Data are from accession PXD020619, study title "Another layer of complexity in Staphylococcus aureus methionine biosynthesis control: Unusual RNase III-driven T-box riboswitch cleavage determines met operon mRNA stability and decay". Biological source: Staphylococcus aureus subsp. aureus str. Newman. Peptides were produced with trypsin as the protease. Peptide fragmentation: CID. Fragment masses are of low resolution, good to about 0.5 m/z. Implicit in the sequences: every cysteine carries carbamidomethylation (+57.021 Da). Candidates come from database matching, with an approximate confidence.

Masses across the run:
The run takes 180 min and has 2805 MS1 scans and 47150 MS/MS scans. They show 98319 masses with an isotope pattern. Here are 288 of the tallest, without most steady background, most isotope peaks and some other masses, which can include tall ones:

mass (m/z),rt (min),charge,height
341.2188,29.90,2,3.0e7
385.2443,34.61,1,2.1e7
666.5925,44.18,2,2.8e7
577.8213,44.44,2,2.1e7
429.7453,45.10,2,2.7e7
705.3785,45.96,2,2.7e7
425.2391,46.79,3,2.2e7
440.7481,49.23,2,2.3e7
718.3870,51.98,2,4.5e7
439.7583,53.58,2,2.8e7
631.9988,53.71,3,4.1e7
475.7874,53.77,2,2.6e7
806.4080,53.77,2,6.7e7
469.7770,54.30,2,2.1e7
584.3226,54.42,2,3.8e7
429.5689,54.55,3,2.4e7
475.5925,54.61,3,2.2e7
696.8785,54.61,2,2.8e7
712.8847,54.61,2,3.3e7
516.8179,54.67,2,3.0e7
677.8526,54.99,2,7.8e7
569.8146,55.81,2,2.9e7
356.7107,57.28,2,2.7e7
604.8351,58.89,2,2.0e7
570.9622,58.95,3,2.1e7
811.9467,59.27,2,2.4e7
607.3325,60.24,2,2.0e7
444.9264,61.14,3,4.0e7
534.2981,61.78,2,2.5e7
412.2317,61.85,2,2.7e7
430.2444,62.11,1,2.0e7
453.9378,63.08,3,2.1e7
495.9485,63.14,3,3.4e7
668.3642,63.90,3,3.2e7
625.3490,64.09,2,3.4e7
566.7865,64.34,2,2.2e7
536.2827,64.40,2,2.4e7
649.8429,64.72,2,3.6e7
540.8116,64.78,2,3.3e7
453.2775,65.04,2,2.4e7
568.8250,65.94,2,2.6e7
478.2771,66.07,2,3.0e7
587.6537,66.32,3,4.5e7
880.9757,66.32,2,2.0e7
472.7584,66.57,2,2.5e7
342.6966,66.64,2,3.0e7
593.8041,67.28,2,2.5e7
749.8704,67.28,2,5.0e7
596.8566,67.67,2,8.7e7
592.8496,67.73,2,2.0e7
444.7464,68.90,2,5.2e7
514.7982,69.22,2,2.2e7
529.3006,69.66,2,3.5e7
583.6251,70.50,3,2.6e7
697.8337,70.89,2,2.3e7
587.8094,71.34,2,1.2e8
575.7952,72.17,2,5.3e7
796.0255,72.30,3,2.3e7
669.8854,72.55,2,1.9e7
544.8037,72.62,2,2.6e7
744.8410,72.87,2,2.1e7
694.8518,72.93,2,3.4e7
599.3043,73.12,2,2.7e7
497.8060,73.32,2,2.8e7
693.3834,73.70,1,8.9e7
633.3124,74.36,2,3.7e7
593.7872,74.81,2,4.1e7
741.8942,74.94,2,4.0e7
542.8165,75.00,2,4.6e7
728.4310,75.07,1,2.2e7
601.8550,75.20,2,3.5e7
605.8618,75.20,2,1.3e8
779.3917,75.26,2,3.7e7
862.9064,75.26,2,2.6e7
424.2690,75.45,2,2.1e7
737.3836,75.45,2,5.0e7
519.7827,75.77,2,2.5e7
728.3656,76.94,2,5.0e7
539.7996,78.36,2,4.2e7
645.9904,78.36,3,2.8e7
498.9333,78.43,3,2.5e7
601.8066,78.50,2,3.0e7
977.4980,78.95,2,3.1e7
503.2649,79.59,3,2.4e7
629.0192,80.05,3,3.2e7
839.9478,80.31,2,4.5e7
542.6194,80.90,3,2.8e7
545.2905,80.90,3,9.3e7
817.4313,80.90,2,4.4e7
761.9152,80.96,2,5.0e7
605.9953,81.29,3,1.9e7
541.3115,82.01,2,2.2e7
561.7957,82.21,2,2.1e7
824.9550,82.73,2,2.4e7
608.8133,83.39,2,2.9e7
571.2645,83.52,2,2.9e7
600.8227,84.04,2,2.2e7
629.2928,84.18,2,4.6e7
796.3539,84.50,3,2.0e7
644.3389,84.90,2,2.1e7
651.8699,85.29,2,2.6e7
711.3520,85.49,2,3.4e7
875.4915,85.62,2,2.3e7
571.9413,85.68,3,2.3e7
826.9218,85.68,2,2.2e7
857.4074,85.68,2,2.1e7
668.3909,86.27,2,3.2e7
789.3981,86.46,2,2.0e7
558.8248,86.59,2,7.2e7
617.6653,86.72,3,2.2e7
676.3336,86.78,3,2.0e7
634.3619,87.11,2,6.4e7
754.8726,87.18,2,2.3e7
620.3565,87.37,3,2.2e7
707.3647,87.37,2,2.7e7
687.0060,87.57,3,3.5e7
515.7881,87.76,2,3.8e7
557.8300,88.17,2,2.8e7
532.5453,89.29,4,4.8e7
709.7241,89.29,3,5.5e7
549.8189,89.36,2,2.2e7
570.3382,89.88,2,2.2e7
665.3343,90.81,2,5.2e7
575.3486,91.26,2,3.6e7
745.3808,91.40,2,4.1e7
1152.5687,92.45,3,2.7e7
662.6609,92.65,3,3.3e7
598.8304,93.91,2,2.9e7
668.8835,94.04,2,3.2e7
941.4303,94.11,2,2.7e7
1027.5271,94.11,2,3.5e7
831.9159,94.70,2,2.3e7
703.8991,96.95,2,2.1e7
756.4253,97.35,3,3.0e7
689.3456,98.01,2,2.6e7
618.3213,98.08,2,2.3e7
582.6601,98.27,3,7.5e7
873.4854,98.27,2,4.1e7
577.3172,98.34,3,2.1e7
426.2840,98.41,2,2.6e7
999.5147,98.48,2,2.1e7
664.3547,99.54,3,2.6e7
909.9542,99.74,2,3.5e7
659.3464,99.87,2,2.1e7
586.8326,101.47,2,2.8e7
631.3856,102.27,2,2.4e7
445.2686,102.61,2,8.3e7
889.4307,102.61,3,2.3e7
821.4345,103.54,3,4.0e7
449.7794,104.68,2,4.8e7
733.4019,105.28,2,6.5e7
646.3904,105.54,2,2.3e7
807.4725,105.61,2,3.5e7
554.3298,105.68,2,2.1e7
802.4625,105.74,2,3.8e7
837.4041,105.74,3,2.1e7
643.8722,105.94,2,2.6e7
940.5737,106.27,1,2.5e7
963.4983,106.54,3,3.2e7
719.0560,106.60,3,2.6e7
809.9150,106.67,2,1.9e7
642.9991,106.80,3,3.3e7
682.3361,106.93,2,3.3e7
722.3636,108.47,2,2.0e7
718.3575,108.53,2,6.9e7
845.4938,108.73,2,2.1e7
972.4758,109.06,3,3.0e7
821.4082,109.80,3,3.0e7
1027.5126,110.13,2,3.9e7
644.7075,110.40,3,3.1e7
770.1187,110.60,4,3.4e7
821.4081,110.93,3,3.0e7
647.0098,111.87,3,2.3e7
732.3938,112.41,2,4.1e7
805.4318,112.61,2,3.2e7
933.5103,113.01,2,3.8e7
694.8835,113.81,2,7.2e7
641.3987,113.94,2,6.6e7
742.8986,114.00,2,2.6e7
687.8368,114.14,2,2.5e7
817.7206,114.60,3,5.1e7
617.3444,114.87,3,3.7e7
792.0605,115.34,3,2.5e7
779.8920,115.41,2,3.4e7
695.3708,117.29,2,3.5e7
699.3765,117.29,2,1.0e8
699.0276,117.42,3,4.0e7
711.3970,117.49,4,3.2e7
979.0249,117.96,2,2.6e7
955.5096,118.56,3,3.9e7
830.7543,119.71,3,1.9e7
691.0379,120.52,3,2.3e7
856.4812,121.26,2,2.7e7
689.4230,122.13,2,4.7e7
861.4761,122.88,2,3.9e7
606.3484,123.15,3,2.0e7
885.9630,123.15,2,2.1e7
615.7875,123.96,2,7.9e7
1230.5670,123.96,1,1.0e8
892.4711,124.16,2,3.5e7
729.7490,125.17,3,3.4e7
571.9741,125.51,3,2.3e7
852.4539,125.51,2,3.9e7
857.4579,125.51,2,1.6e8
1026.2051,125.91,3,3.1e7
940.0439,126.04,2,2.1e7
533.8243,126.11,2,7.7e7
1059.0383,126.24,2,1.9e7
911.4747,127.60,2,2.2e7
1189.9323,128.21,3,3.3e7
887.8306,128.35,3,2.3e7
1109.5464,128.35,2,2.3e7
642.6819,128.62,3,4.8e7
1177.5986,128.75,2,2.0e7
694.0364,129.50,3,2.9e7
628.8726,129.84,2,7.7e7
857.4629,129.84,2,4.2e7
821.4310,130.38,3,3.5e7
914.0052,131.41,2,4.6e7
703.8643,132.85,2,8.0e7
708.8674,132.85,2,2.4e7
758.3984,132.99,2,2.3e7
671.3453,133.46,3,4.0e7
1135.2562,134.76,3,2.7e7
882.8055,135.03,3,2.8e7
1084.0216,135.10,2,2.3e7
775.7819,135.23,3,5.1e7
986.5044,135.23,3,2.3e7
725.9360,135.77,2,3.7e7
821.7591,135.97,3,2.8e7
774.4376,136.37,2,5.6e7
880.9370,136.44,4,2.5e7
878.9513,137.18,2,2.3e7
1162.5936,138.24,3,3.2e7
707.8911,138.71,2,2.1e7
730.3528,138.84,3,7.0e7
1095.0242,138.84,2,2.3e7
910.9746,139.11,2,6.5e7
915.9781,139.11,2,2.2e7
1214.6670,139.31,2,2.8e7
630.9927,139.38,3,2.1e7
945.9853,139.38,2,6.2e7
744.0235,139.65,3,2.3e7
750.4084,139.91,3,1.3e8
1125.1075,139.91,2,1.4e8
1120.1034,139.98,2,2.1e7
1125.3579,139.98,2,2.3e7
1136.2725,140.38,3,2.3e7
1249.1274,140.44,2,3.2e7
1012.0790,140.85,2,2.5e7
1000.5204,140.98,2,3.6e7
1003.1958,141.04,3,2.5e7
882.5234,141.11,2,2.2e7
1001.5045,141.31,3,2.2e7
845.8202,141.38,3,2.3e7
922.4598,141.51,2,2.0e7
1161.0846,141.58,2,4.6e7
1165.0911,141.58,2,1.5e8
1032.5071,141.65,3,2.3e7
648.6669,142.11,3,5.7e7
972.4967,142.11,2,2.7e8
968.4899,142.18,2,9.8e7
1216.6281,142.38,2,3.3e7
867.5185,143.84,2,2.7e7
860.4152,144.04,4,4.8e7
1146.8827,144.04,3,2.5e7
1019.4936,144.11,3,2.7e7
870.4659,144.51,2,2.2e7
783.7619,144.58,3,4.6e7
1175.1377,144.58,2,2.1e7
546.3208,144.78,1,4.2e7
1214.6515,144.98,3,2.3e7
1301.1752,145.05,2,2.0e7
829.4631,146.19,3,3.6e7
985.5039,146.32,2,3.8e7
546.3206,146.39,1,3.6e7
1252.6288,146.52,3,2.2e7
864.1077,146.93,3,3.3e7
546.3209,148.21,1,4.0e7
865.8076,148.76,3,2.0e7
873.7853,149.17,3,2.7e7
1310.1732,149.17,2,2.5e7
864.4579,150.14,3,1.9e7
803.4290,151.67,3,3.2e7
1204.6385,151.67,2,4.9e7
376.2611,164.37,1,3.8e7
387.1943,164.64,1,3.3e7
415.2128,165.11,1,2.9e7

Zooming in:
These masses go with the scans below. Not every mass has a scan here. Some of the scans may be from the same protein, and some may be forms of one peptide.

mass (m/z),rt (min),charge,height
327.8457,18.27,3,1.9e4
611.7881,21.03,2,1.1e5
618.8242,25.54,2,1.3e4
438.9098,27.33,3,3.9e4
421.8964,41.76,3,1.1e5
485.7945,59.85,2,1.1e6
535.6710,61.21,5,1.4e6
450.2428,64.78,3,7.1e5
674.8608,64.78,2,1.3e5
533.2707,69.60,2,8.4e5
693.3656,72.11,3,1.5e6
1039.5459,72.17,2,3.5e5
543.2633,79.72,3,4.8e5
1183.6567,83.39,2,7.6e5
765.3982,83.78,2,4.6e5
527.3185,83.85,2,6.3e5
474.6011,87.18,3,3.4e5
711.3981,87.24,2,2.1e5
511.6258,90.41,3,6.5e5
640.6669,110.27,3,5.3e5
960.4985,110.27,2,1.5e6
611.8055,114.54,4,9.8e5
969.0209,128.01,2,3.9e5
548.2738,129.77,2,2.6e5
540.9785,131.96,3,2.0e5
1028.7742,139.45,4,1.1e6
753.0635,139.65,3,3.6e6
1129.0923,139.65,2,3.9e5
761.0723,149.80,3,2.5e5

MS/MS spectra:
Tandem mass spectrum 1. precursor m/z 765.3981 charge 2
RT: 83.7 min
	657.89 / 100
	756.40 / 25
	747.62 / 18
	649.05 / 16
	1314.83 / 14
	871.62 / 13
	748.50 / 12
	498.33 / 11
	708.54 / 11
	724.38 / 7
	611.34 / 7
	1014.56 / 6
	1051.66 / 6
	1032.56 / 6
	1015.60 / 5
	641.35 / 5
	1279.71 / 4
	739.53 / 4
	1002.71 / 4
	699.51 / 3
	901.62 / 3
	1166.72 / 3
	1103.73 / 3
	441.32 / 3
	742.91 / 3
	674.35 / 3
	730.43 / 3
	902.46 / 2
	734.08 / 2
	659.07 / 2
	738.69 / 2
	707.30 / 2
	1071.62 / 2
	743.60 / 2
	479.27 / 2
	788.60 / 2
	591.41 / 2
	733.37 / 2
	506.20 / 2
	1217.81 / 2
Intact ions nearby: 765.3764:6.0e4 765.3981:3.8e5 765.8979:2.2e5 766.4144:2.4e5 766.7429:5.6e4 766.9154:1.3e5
Possible sequences:
1) NTPNTMFLIGSAQK[Label:13C(6)15N(2)]: 99%
Peak annotations: 441.32 is y4+, 498.33 is y5+, 611.34 is y6+, 641.35 is b6-H2O+, 649.05 is y12-H2O++, 657.89 is y12++, 708.54 is y13++, 724.38 is y7+, 756.40 is p-H2O++, 871.62 is y8+, 901.62 is b8-H2O+, 1002.71 is y9+, 1014.56 is b9-H2O+, 1032.56 is b9+, 1071.62 is b10-H2O+, 1103.73 is y10+, 1314.83 is y12+

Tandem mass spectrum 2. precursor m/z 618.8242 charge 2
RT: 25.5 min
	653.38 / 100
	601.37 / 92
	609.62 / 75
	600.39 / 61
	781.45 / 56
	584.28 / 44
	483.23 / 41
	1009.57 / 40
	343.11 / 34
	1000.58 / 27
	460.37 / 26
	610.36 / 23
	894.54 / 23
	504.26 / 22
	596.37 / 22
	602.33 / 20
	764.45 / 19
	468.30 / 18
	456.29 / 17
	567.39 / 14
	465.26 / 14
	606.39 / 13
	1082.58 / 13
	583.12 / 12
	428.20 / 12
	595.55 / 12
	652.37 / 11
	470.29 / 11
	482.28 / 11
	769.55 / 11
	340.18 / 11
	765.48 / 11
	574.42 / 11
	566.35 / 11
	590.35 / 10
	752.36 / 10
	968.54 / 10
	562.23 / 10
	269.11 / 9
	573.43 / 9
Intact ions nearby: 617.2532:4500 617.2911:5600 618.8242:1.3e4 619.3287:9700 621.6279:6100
Possible sequences:
1) LNDLQGQQANK[Label:13C(6)15N(2)]: 99%
Peak annotations: 269.11 is y2+, 340.18 is y3+, 343.11 is b3+, 428.20 is a4+, 456.29 is b4+, 468.30 is y4+, 562.23 is y10++, 566.35 is b5-H2O+, 567.39 is b5-NH3+, 584.28 is b5+, 596.37 is y5+, 609.62 is p-H2O++, 653.38 is y6+, 752.36 is b7-NH3+, 764.45 is y7-NH3+, 765.48 is y7-NH3+ isotope, 769.55 is b7+, 781.45 is y7+, 894.54 is y8+, 968.54 is b9+, 1009.57 is y9+, 1082.58 is b10+

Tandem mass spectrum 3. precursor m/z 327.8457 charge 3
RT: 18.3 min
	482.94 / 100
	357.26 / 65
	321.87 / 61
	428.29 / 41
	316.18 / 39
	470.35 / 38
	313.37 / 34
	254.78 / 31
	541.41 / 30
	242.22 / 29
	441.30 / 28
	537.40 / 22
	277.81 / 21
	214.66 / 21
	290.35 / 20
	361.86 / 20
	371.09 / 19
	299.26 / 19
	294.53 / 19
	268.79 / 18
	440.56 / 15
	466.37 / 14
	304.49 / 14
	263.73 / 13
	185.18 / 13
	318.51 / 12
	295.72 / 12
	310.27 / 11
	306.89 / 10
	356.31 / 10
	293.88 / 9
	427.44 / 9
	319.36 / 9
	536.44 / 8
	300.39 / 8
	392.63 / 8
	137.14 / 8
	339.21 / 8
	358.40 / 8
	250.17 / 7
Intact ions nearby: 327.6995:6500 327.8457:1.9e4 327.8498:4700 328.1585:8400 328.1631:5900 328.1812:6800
Possible sequences:
1) QK[Label:13C(6)15N(2)]FAAADGR[Label:13C(6)15N(4)]: 99%
Peak annotations: 185.18 is y1+, 214.66 is y4++, 242.22 is y2+, 250.17 is y5++, 277.81 is b5++, 313.37 is b6++, 321.87 is p-H2O+++, 339.21 is y3-H2O+, 357.26 is y3+, 358.40 is y3+ isotope, 361.86 is b7-H2O++, 427.44 is y8++, 428.29 is y4+

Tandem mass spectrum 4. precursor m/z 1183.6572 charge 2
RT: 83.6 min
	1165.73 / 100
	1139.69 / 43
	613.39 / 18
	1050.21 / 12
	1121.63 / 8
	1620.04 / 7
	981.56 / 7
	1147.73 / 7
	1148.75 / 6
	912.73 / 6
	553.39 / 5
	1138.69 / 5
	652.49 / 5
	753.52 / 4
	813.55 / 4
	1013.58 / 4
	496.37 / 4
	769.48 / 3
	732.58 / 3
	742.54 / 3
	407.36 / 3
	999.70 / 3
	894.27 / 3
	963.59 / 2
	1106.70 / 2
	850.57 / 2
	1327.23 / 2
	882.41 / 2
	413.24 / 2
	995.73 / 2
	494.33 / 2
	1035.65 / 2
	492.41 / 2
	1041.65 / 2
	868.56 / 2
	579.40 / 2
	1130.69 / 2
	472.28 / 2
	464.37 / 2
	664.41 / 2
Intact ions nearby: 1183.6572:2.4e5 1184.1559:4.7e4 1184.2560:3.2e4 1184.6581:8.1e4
Possible sequences:
1) MK[Label:13C(6)15N(2)]PVGLIGNSGGIVSSEPLSHLR[Label:13C(6)15N(4)]: 40%
Peak annotations: 464.37 is b4+, 732.58 is y6+, 1035.65 is y9+, 1050.21 is y21++

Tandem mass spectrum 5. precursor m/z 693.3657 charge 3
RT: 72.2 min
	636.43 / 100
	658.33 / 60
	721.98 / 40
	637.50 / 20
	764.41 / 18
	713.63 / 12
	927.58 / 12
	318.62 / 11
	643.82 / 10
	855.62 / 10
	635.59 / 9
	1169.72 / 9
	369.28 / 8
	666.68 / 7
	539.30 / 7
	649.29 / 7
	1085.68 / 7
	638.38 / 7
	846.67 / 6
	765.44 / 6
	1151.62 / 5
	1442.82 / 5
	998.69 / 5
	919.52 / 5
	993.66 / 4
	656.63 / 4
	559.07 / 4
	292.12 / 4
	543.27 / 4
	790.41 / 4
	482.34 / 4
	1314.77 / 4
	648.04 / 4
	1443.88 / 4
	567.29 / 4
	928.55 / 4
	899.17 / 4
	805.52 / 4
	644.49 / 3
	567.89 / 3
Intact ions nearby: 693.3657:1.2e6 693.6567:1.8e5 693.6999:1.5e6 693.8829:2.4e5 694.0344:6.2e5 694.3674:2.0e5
Possible sequences:
1) MK[Label:13C(6)15N(2)]EQLNQLSAYQPGLSPR[Label:13C(6)15N(4)]: 99%
Peak annotations: 318.62 is y6++, 482.34 is y4+, 539.30 is y5+, 543.27 is y10++, 636.43 is y6+, 637.50 is y6+ isotope, 643.82 is y17-H2O+++, 658.33 is b11++, 713.63 is b12-NH3++, 721.98 is b12++, 764.41 is y7+, 765.44 is y7+ isotope, 846.67 is b15-H2O++, 855.62 is b15++, 899.17 is b16++, 927.58 is y8+, 928.55 is y8+ isotope, 993.66 is b8+, 998.69 is y9+, 1085.68 is y10+, 1151.62 is b10+, 1314.77 is b11+, 1442.82 is b12+, 1443.88 is b12+ isotope

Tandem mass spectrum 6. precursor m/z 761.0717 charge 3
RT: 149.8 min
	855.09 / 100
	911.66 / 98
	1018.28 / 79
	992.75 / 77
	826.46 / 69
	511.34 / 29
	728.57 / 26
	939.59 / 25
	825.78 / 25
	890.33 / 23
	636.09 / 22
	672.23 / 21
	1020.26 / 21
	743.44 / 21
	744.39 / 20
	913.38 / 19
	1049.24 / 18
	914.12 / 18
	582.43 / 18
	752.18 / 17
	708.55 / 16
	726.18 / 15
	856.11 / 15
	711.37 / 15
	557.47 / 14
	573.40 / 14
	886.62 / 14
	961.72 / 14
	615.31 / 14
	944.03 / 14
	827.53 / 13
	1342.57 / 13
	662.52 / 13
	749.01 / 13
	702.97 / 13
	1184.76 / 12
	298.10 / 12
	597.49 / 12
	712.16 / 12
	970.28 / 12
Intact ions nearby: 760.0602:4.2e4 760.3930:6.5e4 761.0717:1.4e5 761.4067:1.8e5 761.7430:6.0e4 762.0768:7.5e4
Possible sequences:
1) SAPFVILDEVEAALDEANVIR[Label:13C(6)15N(4)]: 90%
Peak annotations: 511.34 is y4+, 582.43 is y5+, 615.31 is b6+, 672.23 is b13++, 711.37 is y6+, 728.57 is b7+ or b14++, 826.46 is y7+, 827.53 is y7+ isotope, 890.33 is y16++, 939.59 is y8+, 992.75 is b19++, 1049.24 is b20++

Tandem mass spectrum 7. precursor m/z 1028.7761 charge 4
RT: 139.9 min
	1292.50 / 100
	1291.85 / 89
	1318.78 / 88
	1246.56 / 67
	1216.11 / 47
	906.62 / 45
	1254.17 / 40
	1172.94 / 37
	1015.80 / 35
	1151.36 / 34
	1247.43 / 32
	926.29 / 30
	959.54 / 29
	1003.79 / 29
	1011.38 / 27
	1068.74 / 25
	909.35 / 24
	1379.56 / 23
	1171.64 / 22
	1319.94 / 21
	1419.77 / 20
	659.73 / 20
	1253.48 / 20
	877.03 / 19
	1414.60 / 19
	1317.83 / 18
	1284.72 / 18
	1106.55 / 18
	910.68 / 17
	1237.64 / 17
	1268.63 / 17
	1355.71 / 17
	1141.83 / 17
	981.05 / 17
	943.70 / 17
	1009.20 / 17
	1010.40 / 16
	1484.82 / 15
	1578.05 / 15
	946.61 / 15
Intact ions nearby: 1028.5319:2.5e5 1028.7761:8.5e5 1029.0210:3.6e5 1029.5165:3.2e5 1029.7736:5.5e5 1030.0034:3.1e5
Possible sequences:
1) THDIEAEIFDLAEK[Label:13C(6)15N(2)]PLNQLDFSGTTPSIDEIK[Label:13C(6)15N(2)]QNMK[Label:13C(6)15N(2)]: 99%
Peak annotations: 877.03 is y23+++, 906.62 is y7+, 909.35 is b8+, 943.70 is y25+++, 1068.74 is y28+++, 1141.83 is y20++, 1151.36 is b20++, 1171.64 is b10+, 1172.94 is y31+++, 1246.56 is y22++, 1268.63 is b22++, 1284.72 is b11+, 1318.78 is y11+, 1319.94 is y11+ isotope, 1355.71 is b12+, 1379.56 is y24++, 1419.77 is y12+, 1484.82 is b13+

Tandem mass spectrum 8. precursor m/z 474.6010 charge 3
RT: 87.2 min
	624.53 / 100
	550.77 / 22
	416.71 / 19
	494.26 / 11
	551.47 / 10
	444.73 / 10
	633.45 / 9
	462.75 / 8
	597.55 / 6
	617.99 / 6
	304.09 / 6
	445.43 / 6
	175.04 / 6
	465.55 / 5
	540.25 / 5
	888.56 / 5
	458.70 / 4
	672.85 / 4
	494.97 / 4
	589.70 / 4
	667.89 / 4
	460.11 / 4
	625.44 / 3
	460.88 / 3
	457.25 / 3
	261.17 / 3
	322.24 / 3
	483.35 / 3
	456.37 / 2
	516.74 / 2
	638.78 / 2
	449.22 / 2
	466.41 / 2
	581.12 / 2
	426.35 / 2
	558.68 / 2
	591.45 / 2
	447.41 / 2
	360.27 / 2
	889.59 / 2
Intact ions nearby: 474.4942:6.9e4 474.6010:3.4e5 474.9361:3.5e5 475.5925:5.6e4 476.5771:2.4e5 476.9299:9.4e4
Possible sequences:
1) SSFLVPSLIEGHK[Label:13C(6)15N(2)]: 99%
Peak annotations: 175.04 is b2+, 304.09 is b3-H2O+, 322.24 is b3+, 416.71 is b8++ or y11+++, 444.73 is y8++, 494.26 is y9++, 550.77 is y10++, 624.53 is y11++, 667.89 is y12++, 888.56 is y8+, 889.59 is y8+ isotope

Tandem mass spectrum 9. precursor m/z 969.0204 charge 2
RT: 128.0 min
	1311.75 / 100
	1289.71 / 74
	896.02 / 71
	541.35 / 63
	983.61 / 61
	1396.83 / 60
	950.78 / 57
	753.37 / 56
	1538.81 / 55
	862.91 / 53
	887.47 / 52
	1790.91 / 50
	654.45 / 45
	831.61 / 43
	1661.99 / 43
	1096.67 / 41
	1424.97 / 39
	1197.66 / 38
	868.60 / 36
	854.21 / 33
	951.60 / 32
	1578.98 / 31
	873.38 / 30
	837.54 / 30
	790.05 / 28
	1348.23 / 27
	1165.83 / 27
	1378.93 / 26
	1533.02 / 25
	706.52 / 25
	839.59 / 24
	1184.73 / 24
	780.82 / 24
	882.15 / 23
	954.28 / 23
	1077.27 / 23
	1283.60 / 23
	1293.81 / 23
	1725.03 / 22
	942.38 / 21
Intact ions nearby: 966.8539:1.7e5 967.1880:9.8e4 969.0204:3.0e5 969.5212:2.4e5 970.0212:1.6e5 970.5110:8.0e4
Possible sequences:
1) LVSVNLNTIDDVLK[Label:13C(6)15N(2)]EEQ: 99%
Peak annotations: 541.35 is y4+, 654.45 is y5+, 753.37 is y6+, 831.61 is b15++, 862.91 is y15++, 868.60 is y7+, 896.02 is b16++, 983.61 is y8+, 1096.67 is y9+, 1184.73 is b11+, 1197.66 is y10+, 1293.81 is y11-H2O+, 1311.75 is y11+, 1378.93 is b13-H2O+, 1396.83 is b13+, 1424.97 is y12+, 1533.02 is b14+, 1538.81 is y13+, 1661.99 is b15+, 1725.03 is y15+, 1790.91 is b16+

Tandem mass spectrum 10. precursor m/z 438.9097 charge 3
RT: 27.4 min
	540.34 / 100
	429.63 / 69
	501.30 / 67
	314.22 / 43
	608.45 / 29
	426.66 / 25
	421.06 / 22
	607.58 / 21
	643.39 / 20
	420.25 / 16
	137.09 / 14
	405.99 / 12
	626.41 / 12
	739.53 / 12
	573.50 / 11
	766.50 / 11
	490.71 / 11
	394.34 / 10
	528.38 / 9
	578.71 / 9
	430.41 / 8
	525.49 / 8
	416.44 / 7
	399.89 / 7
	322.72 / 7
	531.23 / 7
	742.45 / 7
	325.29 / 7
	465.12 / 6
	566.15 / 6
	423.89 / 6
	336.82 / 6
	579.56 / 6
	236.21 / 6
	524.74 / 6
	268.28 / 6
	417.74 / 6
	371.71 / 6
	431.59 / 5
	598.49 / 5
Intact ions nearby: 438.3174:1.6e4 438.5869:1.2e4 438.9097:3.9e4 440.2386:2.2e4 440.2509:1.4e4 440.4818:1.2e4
Possible sequences:
1) VK[Label:13C(6)15N(2)]VTHVDVDER[Label:13C(6)15N(4)]: 99%
Peak annotations: 236.21 is b2+, 314.22 is y2+, 336.82 is b6++, 394.34 is b7++, 405.99 is y10+++, 490.71 is y8++, 501.30 is b9++, 528.38 is y4+, 540.34 is y9++, 566.15 is b10++, 573.50 is b5+, 608.45 is y10++, 626.41 is y5-NH3+, 643.39 is y5+, 742.45 is y6+

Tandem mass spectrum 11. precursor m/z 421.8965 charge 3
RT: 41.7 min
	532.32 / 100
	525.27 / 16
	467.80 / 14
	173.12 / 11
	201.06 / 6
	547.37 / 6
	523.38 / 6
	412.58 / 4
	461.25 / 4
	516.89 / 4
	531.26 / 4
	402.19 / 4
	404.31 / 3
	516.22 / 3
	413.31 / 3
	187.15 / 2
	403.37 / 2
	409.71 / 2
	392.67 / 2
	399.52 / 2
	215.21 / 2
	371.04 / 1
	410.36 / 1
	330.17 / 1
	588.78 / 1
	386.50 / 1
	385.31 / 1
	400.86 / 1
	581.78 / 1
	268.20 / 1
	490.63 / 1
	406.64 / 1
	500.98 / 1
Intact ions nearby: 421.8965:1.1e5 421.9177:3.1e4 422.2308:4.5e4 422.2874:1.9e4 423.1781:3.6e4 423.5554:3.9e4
Possible sequences:
1) SLEMNR[Label:13C(6)15N(4)]PLQR[Label:13C(6)15N(4)]: 99%
Peak annotations: 173.12 is a2+, 201.06 is b2+, 402.19 is y6++, 461.25 is b4+, 523.38 is y4+, 532.32 is y8++

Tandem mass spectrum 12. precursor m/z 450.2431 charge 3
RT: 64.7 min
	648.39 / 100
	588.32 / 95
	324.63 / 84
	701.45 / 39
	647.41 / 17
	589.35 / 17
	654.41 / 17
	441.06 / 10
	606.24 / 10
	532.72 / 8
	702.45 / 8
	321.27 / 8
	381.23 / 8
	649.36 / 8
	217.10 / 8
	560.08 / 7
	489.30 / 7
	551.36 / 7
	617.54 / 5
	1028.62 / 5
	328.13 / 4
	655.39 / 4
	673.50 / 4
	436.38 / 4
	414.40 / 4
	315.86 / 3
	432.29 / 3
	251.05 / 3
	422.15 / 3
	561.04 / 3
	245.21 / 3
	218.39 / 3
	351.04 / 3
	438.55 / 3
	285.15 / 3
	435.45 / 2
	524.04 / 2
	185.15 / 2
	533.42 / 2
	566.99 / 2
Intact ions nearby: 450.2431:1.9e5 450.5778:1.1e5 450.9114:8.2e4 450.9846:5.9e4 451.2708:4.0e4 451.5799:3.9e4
Possible sequences:
1) HFGFVIPDDK[Label:13C(6)15N(2)]R[Label:13C(6)15N(4)]: 99%
Peak annotations: 185.15 is y1+, 245.21 is b4++, 285.15 is b2+, 315.86 is y5-H2O++, 321.27 is y2+, 324.63 is y5++, 381.23 is y6++, 436.38 is y3+, 489.30 is b4+, 532.72 is y9++, 551.36 is y4+, 588.32 is b5+, 589.35 is b5+ isotope, 606.24 is y10++, 648.39 is y5+, 649.36 is y5+ isotope, 701.45 is b6+, 702.45 is b6+ isotope, 1028.62 is b9+

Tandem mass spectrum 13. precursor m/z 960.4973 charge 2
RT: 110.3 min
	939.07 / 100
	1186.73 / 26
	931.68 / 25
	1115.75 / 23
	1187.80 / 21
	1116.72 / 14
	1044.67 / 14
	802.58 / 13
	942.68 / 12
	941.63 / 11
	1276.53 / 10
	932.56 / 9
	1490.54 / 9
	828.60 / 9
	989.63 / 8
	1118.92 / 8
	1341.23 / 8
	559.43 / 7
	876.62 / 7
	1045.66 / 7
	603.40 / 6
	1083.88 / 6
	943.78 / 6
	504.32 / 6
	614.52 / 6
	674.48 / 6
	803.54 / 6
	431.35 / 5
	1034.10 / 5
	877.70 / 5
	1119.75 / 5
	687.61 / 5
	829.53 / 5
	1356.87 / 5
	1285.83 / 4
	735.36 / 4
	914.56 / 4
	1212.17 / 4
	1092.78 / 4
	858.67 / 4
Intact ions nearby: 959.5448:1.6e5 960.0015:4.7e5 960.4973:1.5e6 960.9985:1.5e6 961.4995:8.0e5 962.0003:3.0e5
Possible sequences:
1) ISEYAAVAALEDQQYLK[Label:13C(6)15N(2)]: 99%
Peak annotations: 431.35 is y3+, 559.43 is y4+, 687.61 is y5+, 802.58 is y6+, 803.54 is y6+ isotope, 858.67 is b9-H2O+, 876.62 is b9+, 914.56 is y7-NH3+, 931.68 is y7+, 932.56 is y7+ isotope, 989.63 is b10+, 1044.67 is y8+, 1045.66 is y8+ isotope, 1115.75 is y9+, 1116.72 is y9+ isotope, 1118.92 is b11+, 1119.75 is b11+ isotope, 1186.73 is y10+, 1187.80 is y10+ isotope, 1285.83 is y11+, 1356.87 is y12+

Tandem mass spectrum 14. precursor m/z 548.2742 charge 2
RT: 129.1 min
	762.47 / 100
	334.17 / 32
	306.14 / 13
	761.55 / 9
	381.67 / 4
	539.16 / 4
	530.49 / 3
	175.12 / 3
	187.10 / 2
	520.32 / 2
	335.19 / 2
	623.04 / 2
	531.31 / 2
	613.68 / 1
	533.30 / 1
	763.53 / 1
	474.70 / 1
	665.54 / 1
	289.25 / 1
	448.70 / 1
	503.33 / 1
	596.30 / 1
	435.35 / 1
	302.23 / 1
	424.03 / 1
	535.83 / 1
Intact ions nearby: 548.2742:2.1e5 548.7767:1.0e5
Possible sequences:
1) FWPFSEFK[Label:13C(6)15N(2)]: 98%
Peak annotations: 306.14 is a2+, 334.17 is b2+, 381.67 is y6++, 539.16 is p-H2O++, 762.47 is y6+, 763.53 is y6+ isotope

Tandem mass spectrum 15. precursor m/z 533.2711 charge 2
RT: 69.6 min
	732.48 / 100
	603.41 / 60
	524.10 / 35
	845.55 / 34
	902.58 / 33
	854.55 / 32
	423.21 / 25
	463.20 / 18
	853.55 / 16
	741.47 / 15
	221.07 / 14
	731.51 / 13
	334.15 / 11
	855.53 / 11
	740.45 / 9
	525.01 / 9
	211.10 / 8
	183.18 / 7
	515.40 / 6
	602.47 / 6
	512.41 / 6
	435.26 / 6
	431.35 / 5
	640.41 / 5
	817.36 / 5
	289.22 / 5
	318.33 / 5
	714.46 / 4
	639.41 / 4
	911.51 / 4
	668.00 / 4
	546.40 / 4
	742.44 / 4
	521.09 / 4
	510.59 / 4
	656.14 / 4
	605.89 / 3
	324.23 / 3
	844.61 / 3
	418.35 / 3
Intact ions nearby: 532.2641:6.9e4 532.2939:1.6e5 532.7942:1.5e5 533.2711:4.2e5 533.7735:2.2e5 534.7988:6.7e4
Possible sequences:
1) YGIEGDLYK[Label:13C(6)15N(2)]: 99%
Peak annotations: 221.07 is b2+, 318.33 is y2+, 334.15 is b3+, 423.21 is y7++, 431.35 is y3+, 435.26 is a4+, 463.20 is b4+, 524.10 is p-H2O++, 546.40 is y4+, 603.41 is y5+, 714.46 is y6-H2O+, 732.48 is y6+, 845.55 is y7+, 902.58 is y8+, 911.51 is b8+

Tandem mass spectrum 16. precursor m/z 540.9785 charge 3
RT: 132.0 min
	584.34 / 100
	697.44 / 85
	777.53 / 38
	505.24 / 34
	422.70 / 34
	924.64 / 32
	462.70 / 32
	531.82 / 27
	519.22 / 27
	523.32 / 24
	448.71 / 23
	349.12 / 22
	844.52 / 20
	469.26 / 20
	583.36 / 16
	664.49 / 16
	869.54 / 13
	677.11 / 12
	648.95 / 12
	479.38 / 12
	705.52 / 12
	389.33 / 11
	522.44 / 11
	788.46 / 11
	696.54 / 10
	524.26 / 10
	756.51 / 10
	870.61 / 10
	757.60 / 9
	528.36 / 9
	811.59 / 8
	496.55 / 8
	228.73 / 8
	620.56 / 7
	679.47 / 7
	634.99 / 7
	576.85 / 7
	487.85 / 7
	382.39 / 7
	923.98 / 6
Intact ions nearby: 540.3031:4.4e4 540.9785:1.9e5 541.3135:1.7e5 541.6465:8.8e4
Possible sequences:
1) LK[Label:13C(6)15N(2)]DIADLFLDSGLGK[Label:13C(6)15N(2)]: 99%
Peak annotations: 349.12 is y7++, 382.39 is y4+, 389.33 is b7++, 422.70 is y8++, 462.70 is b8++, 469.26 is y5+, 479.38 is y9++, 519.22 is b9++, 576.85 is b10++, 584.34 is y6+, 648.95 is b12++, 664.49 is b6+, 679.47 is y7-H2O+, 696.54 is b13-H2O++, 697.44 is y7+, 705.52 is b13++, 777.53 is b7+, 844.52 is y8+, 924.64 is b8+

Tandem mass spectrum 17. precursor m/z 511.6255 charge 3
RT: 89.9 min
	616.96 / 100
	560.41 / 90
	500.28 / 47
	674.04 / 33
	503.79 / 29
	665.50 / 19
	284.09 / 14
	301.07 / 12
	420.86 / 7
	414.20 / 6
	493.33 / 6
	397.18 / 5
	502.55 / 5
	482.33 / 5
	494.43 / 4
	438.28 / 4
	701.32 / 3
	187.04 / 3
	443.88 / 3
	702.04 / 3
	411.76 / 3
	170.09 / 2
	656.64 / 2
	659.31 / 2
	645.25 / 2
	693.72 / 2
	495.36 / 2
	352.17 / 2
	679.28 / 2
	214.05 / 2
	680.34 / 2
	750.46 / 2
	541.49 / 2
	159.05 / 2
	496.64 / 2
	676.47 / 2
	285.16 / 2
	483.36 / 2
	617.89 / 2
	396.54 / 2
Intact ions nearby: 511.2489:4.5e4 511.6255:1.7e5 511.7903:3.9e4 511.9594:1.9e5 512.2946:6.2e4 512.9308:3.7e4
Possible sequences:
1) WNIIR[Label:13C(6)15N(4)]PPFNVTR[Label:13C(6)15N(4)]: 99%
Peak annotations: 284.09 is b2-NH3+, 301.07 is b2+, 397.18 is b3-NH3+, 414.20 is b3+, 420.86 is y7++, 482.33 is y4-NH3+, 483.36 is y4-NH3+ isotope, 503.79 is y8++, 560.41 is y9++, 616.96 is y10++, 674.04 is y11++

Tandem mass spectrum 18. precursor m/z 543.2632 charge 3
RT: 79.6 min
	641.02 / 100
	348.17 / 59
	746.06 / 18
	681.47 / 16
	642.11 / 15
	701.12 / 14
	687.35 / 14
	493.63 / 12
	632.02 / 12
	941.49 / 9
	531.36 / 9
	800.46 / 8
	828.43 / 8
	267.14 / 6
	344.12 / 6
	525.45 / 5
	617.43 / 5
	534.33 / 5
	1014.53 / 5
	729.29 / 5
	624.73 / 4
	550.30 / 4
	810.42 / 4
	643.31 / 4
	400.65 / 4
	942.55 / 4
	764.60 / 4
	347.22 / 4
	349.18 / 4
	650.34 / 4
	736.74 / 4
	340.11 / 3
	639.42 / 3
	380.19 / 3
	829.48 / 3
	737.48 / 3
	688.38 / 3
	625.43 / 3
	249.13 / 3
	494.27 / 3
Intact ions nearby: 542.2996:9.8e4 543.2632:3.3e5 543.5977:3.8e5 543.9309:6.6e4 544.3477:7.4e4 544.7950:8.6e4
Possible sequences:
1) HEIFDSVIHSDYR[Label:13C(6)15N(4)]: 99%
Peak annotations: 249.13 is b2-H2O+, 267.14 is b2+, 348.17 is y2+, 380.19 is b3+, 400.65 is y6++, 493.63 is y8++, 550.30 is y4+, 624.73 is y10++, 632.02 is b11-H2O++, 641.02 is b11++, 681.47 is y11++, 687.35 is y5+, 688.38 is y5+ isotope, 729.29 is b6+, 746.06 is y12++, 800.46 is y6+, 810.42 is b7-H2O+, 828.43 is b7+, 829.48 is b7+ isotope, 941.49 is b8+, 942.55 is b8+ isotope

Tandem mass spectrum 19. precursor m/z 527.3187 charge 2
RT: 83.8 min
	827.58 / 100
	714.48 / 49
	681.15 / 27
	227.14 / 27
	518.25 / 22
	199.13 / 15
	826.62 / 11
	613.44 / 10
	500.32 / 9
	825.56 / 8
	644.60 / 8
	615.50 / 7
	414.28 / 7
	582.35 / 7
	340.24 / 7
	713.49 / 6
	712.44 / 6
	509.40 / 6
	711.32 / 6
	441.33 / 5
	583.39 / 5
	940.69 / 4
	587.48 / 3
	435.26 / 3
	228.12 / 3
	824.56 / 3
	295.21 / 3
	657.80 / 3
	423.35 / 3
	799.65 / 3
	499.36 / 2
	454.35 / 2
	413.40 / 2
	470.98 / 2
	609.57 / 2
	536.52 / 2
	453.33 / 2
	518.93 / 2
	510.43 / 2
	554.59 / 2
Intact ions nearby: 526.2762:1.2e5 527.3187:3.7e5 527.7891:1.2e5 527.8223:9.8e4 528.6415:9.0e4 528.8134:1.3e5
Possible sequences:
1) LLITLDETK[Label:13C(6)15N(2)]: 99%
Peak annotations: 199.13 is a2+, 227.14 is b2+, 340.24 is b3+, 413.40 is a4+, 414.28 is y7++, 423.35 is b4-H2O+, 441.33 is b4+, 470.98 is y8++, 500.32 is y4+, 518.25 is p-H2O++, 536.52 is b5-H2O+, 554.59 is b5+, 613.44 is y5+, 714.48 is y6+, 827.58 is y7+, 940.69 is y8+

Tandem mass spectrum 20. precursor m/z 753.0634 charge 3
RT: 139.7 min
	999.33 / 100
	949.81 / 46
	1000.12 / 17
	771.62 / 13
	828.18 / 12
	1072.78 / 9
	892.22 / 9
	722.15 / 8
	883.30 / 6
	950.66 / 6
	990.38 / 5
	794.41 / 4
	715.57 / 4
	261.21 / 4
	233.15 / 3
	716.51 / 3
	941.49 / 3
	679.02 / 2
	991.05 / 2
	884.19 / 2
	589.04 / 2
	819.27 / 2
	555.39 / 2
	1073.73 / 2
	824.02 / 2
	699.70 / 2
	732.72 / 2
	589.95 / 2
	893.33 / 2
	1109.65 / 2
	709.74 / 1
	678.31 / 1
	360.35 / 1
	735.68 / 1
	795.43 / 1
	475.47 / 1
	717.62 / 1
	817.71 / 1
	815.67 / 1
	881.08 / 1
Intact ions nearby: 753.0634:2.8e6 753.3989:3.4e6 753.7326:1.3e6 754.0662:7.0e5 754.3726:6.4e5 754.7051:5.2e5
Possible sequences:
1) LFVDQIVSFVNNSPYEHLK[Label:13C(6)15N(2)]: 99%
Peak annotations: 233.15 is a2+, 261.21 is b2+, 715.57 is y18+++, 722.15 is y12++, 771.62 is y13++, 794.41 is y6+, 795.43 is y6+ isotope, 828.18 is y14++, 892.22 is y15++, 949.81 is y16++, 999.33 is y17++, 1072.78 is y18++

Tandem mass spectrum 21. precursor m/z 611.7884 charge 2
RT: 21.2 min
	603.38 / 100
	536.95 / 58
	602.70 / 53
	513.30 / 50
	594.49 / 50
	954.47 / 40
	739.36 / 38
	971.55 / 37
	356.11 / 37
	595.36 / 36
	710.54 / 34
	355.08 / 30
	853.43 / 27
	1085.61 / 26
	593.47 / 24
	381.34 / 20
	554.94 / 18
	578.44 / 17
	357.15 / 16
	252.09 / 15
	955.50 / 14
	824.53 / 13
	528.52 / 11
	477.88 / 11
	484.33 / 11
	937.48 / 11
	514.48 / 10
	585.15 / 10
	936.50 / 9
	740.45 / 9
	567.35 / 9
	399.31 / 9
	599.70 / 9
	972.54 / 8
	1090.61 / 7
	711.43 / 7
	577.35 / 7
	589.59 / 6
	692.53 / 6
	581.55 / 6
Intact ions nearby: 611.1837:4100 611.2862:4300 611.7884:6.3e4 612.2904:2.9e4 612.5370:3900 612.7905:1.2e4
Possible sequences:
1) HNFNPENTK[Label:13C(6)15N(2)]N: 99%
Peak annotations: 252.09 is b2+, 356.11 is y6++, 381.34 is b3-H2O+, 399.31 is b3+, 484.33 is y4+, 513.30 is b4+, 514.48 is b4+ isotope, 602.70 is p-H2O++, 692.53 is y6-H2O+, 710.54 is y6+, 739.36 is b6+, 740.45 is b6+ isotope, 824.53 is y7+, 853.43 is b7+, 936.50 is b8-H2O+, 937.48 is b8-NH3+, 954.47 is b8+, 955.50 is b8+ isotope, 971.55 is y8+, 972.54 is y8+ isotope, 1085.61 is y9+, 1090.61 is b9+

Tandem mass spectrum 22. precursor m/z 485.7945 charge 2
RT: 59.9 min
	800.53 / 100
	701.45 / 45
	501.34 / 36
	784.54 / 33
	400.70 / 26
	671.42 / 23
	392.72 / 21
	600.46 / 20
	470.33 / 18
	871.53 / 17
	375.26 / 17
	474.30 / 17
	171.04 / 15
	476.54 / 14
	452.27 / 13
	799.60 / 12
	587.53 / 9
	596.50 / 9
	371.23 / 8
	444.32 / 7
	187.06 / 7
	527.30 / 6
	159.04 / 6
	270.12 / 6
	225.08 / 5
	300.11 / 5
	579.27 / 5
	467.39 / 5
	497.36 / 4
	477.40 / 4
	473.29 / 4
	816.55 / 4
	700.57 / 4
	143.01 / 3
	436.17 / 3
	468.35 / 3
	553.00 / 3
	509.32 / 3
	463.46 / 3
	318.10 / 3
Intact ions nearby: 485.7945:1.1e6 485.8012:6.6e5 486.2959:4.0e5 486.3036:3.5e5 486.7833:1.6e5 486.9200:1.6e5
Possible sequences:
1) VAVNIVGYK[Label:13C(6)15N(2)]: 99%
Peak annotations: 143.01 is a2+, 171.04 is b2+, 270.12 is b3+, 318.10 is y2+, 375.26 is y3+, 400.70 is y7++, 474.30 is y4+, 497.36 is b5+, 587.53 is y5+, 596.50 is b6+, 701.45 is y6+, 800.53 is y7+, 816.55 is b8+, 871.53 is y8+

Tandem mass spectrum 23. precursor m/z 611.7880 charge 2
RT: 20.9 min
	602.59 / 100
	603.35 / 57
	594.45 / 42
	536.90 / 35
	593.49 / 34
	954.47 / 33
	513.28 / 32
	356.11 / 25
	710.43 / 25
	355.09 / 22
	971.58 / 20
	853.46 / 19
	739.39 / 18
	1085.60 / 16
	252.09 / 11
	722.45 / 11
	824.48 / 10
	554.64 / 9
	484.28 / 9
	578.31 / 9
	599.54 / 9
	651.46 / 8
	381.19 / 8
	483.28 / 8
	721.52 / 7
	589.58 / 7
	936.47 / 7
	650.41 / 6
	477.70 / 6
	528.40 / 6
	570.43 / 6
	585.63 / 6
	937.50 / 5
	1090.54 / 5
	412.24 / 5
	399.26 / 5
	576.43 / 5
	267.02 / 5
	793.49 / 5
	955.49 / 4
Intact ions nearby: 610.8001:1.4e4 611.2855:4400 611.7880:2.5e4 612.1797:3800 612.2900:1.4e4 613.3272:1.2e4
The same precursor as scan 21 and at about the same time. Shared peaks include that scan's b8+, b9+, y4+, y6+, y6++, y7+, y8+ and y9+.
Possible sequences:
1) HNFNPENTK[Label:13C(6)15N(2)]N: 99%
Peak annotations: 252.09 is b2+, 356.11 is y6++, 381.19 is b3-H2O+, 399.26 is b3+, 484.28 is y4+, 513.28 is b4+, 602.59 is p-H2O++, 710.43 is y6+, 721.52 is b6-H2O+, 722.45 is b6-NH3+, 739.39 is b6+, 824.48 is y7+, 853.46 is b7+, 936.47 is b8-H2O+, 954.47 is b8+, 955.49 is b8+ isotope, 971.58 is y8+, 1085.60 is y9+, 1090.54 is b9+

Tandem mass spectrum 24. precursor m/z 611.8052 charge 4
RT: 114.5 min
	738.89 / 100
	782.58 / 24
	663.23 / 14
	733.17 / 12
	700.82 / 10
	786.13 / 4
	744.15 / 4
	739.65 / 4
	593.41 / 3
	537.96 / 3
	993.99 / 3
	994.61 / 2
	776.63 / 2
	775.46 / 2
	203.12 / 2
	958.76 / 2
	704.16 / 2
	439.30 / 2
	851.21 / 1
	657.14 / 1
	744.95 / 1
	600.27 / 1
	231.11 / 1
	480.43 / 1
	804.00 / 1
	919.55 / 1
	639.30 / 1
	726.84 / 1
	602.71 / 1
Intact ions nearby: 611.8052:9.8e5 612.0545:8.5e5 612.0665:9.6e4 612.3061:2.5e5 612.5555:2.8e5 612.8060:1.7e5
Possible sequences:
1) VMNLANTHLFNDDHYFIFPK[Label:13C(6)15N(2)]: 90%
Peak annotations: 537.96 is y8++, 663.23 is y16+++, 700.82 is y17+++, 733.17 is y18-NH3+++ or y18-H2O+++, 738.89 is y18+++, 744.15 is b7+, 782.58 is y12++ or y19+++, 993.99 is y16++, 994.61 is b9+

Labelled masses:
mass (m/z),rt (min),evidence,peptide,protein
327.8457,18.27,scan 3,QK[Label:13C(6)15N(2)]FAAADGR[Label:13C(6)15N(4)],rpmE2
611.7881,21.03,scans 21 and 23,HNFNPENTK[Label:13C(6)15N(2)]N,spsB
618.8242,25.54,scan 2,LNDLQGQQANK[Label:13C(6)15N(2)],smc
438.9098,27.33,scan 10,VK[Label:13C(6)15N(2)]VTHVDVDER[Label:13C(6)15N(4)],rnr
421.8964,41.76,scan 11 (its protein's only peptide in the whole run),SLEMNR[Label:13C(6)15N(4)]PLQR[Label:13C(6)15N(4)],Acyl-CoA dehydrogenase-related protein (A0A0H3KA00) (rests on one peptide)
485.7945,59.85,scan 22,VAVNIVGYK[Label:13C(6)15N(2)],a variant or close relative of spsB
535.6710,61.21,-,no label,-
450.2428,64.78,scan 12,HFGFVIPDDK[Label:13C(6)15N(2)]R[Label:13C(6)15N(4)],rnr
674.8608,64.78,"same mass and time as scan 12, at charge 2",HFGFVIPDDK[Label:13C(6)15N(2)]R[Label:13C(6)15N(4)],rnr
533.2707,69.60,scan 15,YGIEGDLYK[Label:13C(6)15N(2)],hisC
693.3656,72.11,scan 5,MK[Label:13C(6)15N(2)]EQLNQLSAYQPGLSPR[Label:13C(6)15N(4)],hisC
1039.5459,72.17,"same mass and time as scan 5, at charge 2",MK[Label:13C(6)15N(2)]EQLNQLSAYQPGLSPR[Label:13C(6)15N(4)],hisC
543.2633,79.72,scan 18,HEIFDSVIHSDYR[Label:13C(6)15N(4)],rnr
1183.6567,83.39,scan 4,MK[Label:13C(6)15N(2)]PVGLIGNSGGIVSSEPLSHLR[Label:13C(6)15N(4)] (only a guess),"azo1, if the peptide is right"
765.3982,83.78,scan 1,NTPNTMFLIGSAQK[Label:13C(6)15N(2)],fmtA
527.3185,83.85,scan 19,LLITLDETK[Label:13C(6)15N(2)],Uncharacterized protein (A0A0H3KEX5)
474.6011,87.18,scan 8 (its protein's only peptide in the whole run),SSFLVPSLIEGHK[Label:13C(6)15N(2)],Putative hemin transport system permease protein HrtB (A0A0H3K6N2) (rests on one peptide)
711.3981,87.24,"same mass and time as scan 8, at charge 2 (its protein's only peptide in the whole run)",SSFLVPSLIEGHK[Label:13C(6)15N(2)],Putative hemin transport system permease protein HrtB (A0A0H3K6N2) (rests on one peptide)
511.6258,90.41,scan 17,WNIIR[Label:13C(6)15N(4)]PPFNVTR[Label:13C(6)15N(4)],hisC
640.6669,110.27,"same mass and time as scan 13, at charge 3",ISEYAAVAALEDQQYLK[Label:13C(6)15N(2)],hisC
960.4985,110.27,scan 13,ISEYAAVAALEDQQYLK[Label:13C(6)15N(2)],hisC
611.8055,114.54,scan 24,VMNLANTHLFNDDHYFIFPK[Label:13C(6)15N(2)],Uncharacterized protein (A0A0H3KEX5)
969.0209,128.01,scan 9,LVSVNLNTIDDVLK[Label:13C(6)15N(2)]EEQ,smc
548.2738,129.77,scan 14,FWPFSEFK[Label:13C(6)15N(2)],spsB
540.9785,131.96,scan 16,LK[Label:13C(6)15N(2)]DIADLFLDSGLGK[Label:13C(6)15N(2)],smc
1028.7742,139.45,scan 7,THDIEAEIFDLAEK[Label:13C(6)15N(2)]PLNQLDFSGTTPSIDEIK[Label:13C(6)15N(2)]QNMK[Label:13C(6)15N(2)],azo1
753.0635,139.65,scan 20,LFVDQIVSFVNNSPYEHLK[Label:13C(6)15N(2)],azo1
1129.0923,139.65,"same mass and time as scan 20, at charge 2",LFVDQIVSFVNNSPYEHLK[Label:13C(6)15N(2)],azo1
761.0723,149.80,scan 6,SAPFVILDEVEAALDEANVIR[Label:13C(6)15N(4)],smc

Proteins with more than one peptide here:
- Scans 2, 6, 9 and 16: 4 peptides of Chromosome partition protein Smc (smc, A0A0H3K892). These scans cover residues 122-136, 249-259, 1109-1129 and 1172-1188 of its 1188 residues.
- Scans 5, 13, 15 and 17: 4 peptides of Histidinol-phosphate aminotransferase (hisC, A6QF32). These scans cover residues 1-18, 24-32 and 243-271 of its 352 residues.
- Scans 7 and 20: 2 peptides of FMN-dependent NADPH-azoreductase (azo1, Q50H63). These scans cover residues 29-64 and 170-188 of its 188 residues. Scan 4 may belong here too.
- Scans 10, 12 and 18: 3 peptides of Ribonuclease R (rnr, A0A0H3KBL1). These scans cover residues 152-162, 359-371 and 694-704 of its 790 residues.
- Scans 14, 21, 22 and 23: 3 peptides of Signal peptidase IB (spsB, P0A070) or of its close relatives.
- Scans 19 and 24: 2 peptides of Uncharacterized protein (NWMN_0641, A0A0H3KEX5). These scans cover residues 8-16 and 149-168 of its 288 residues.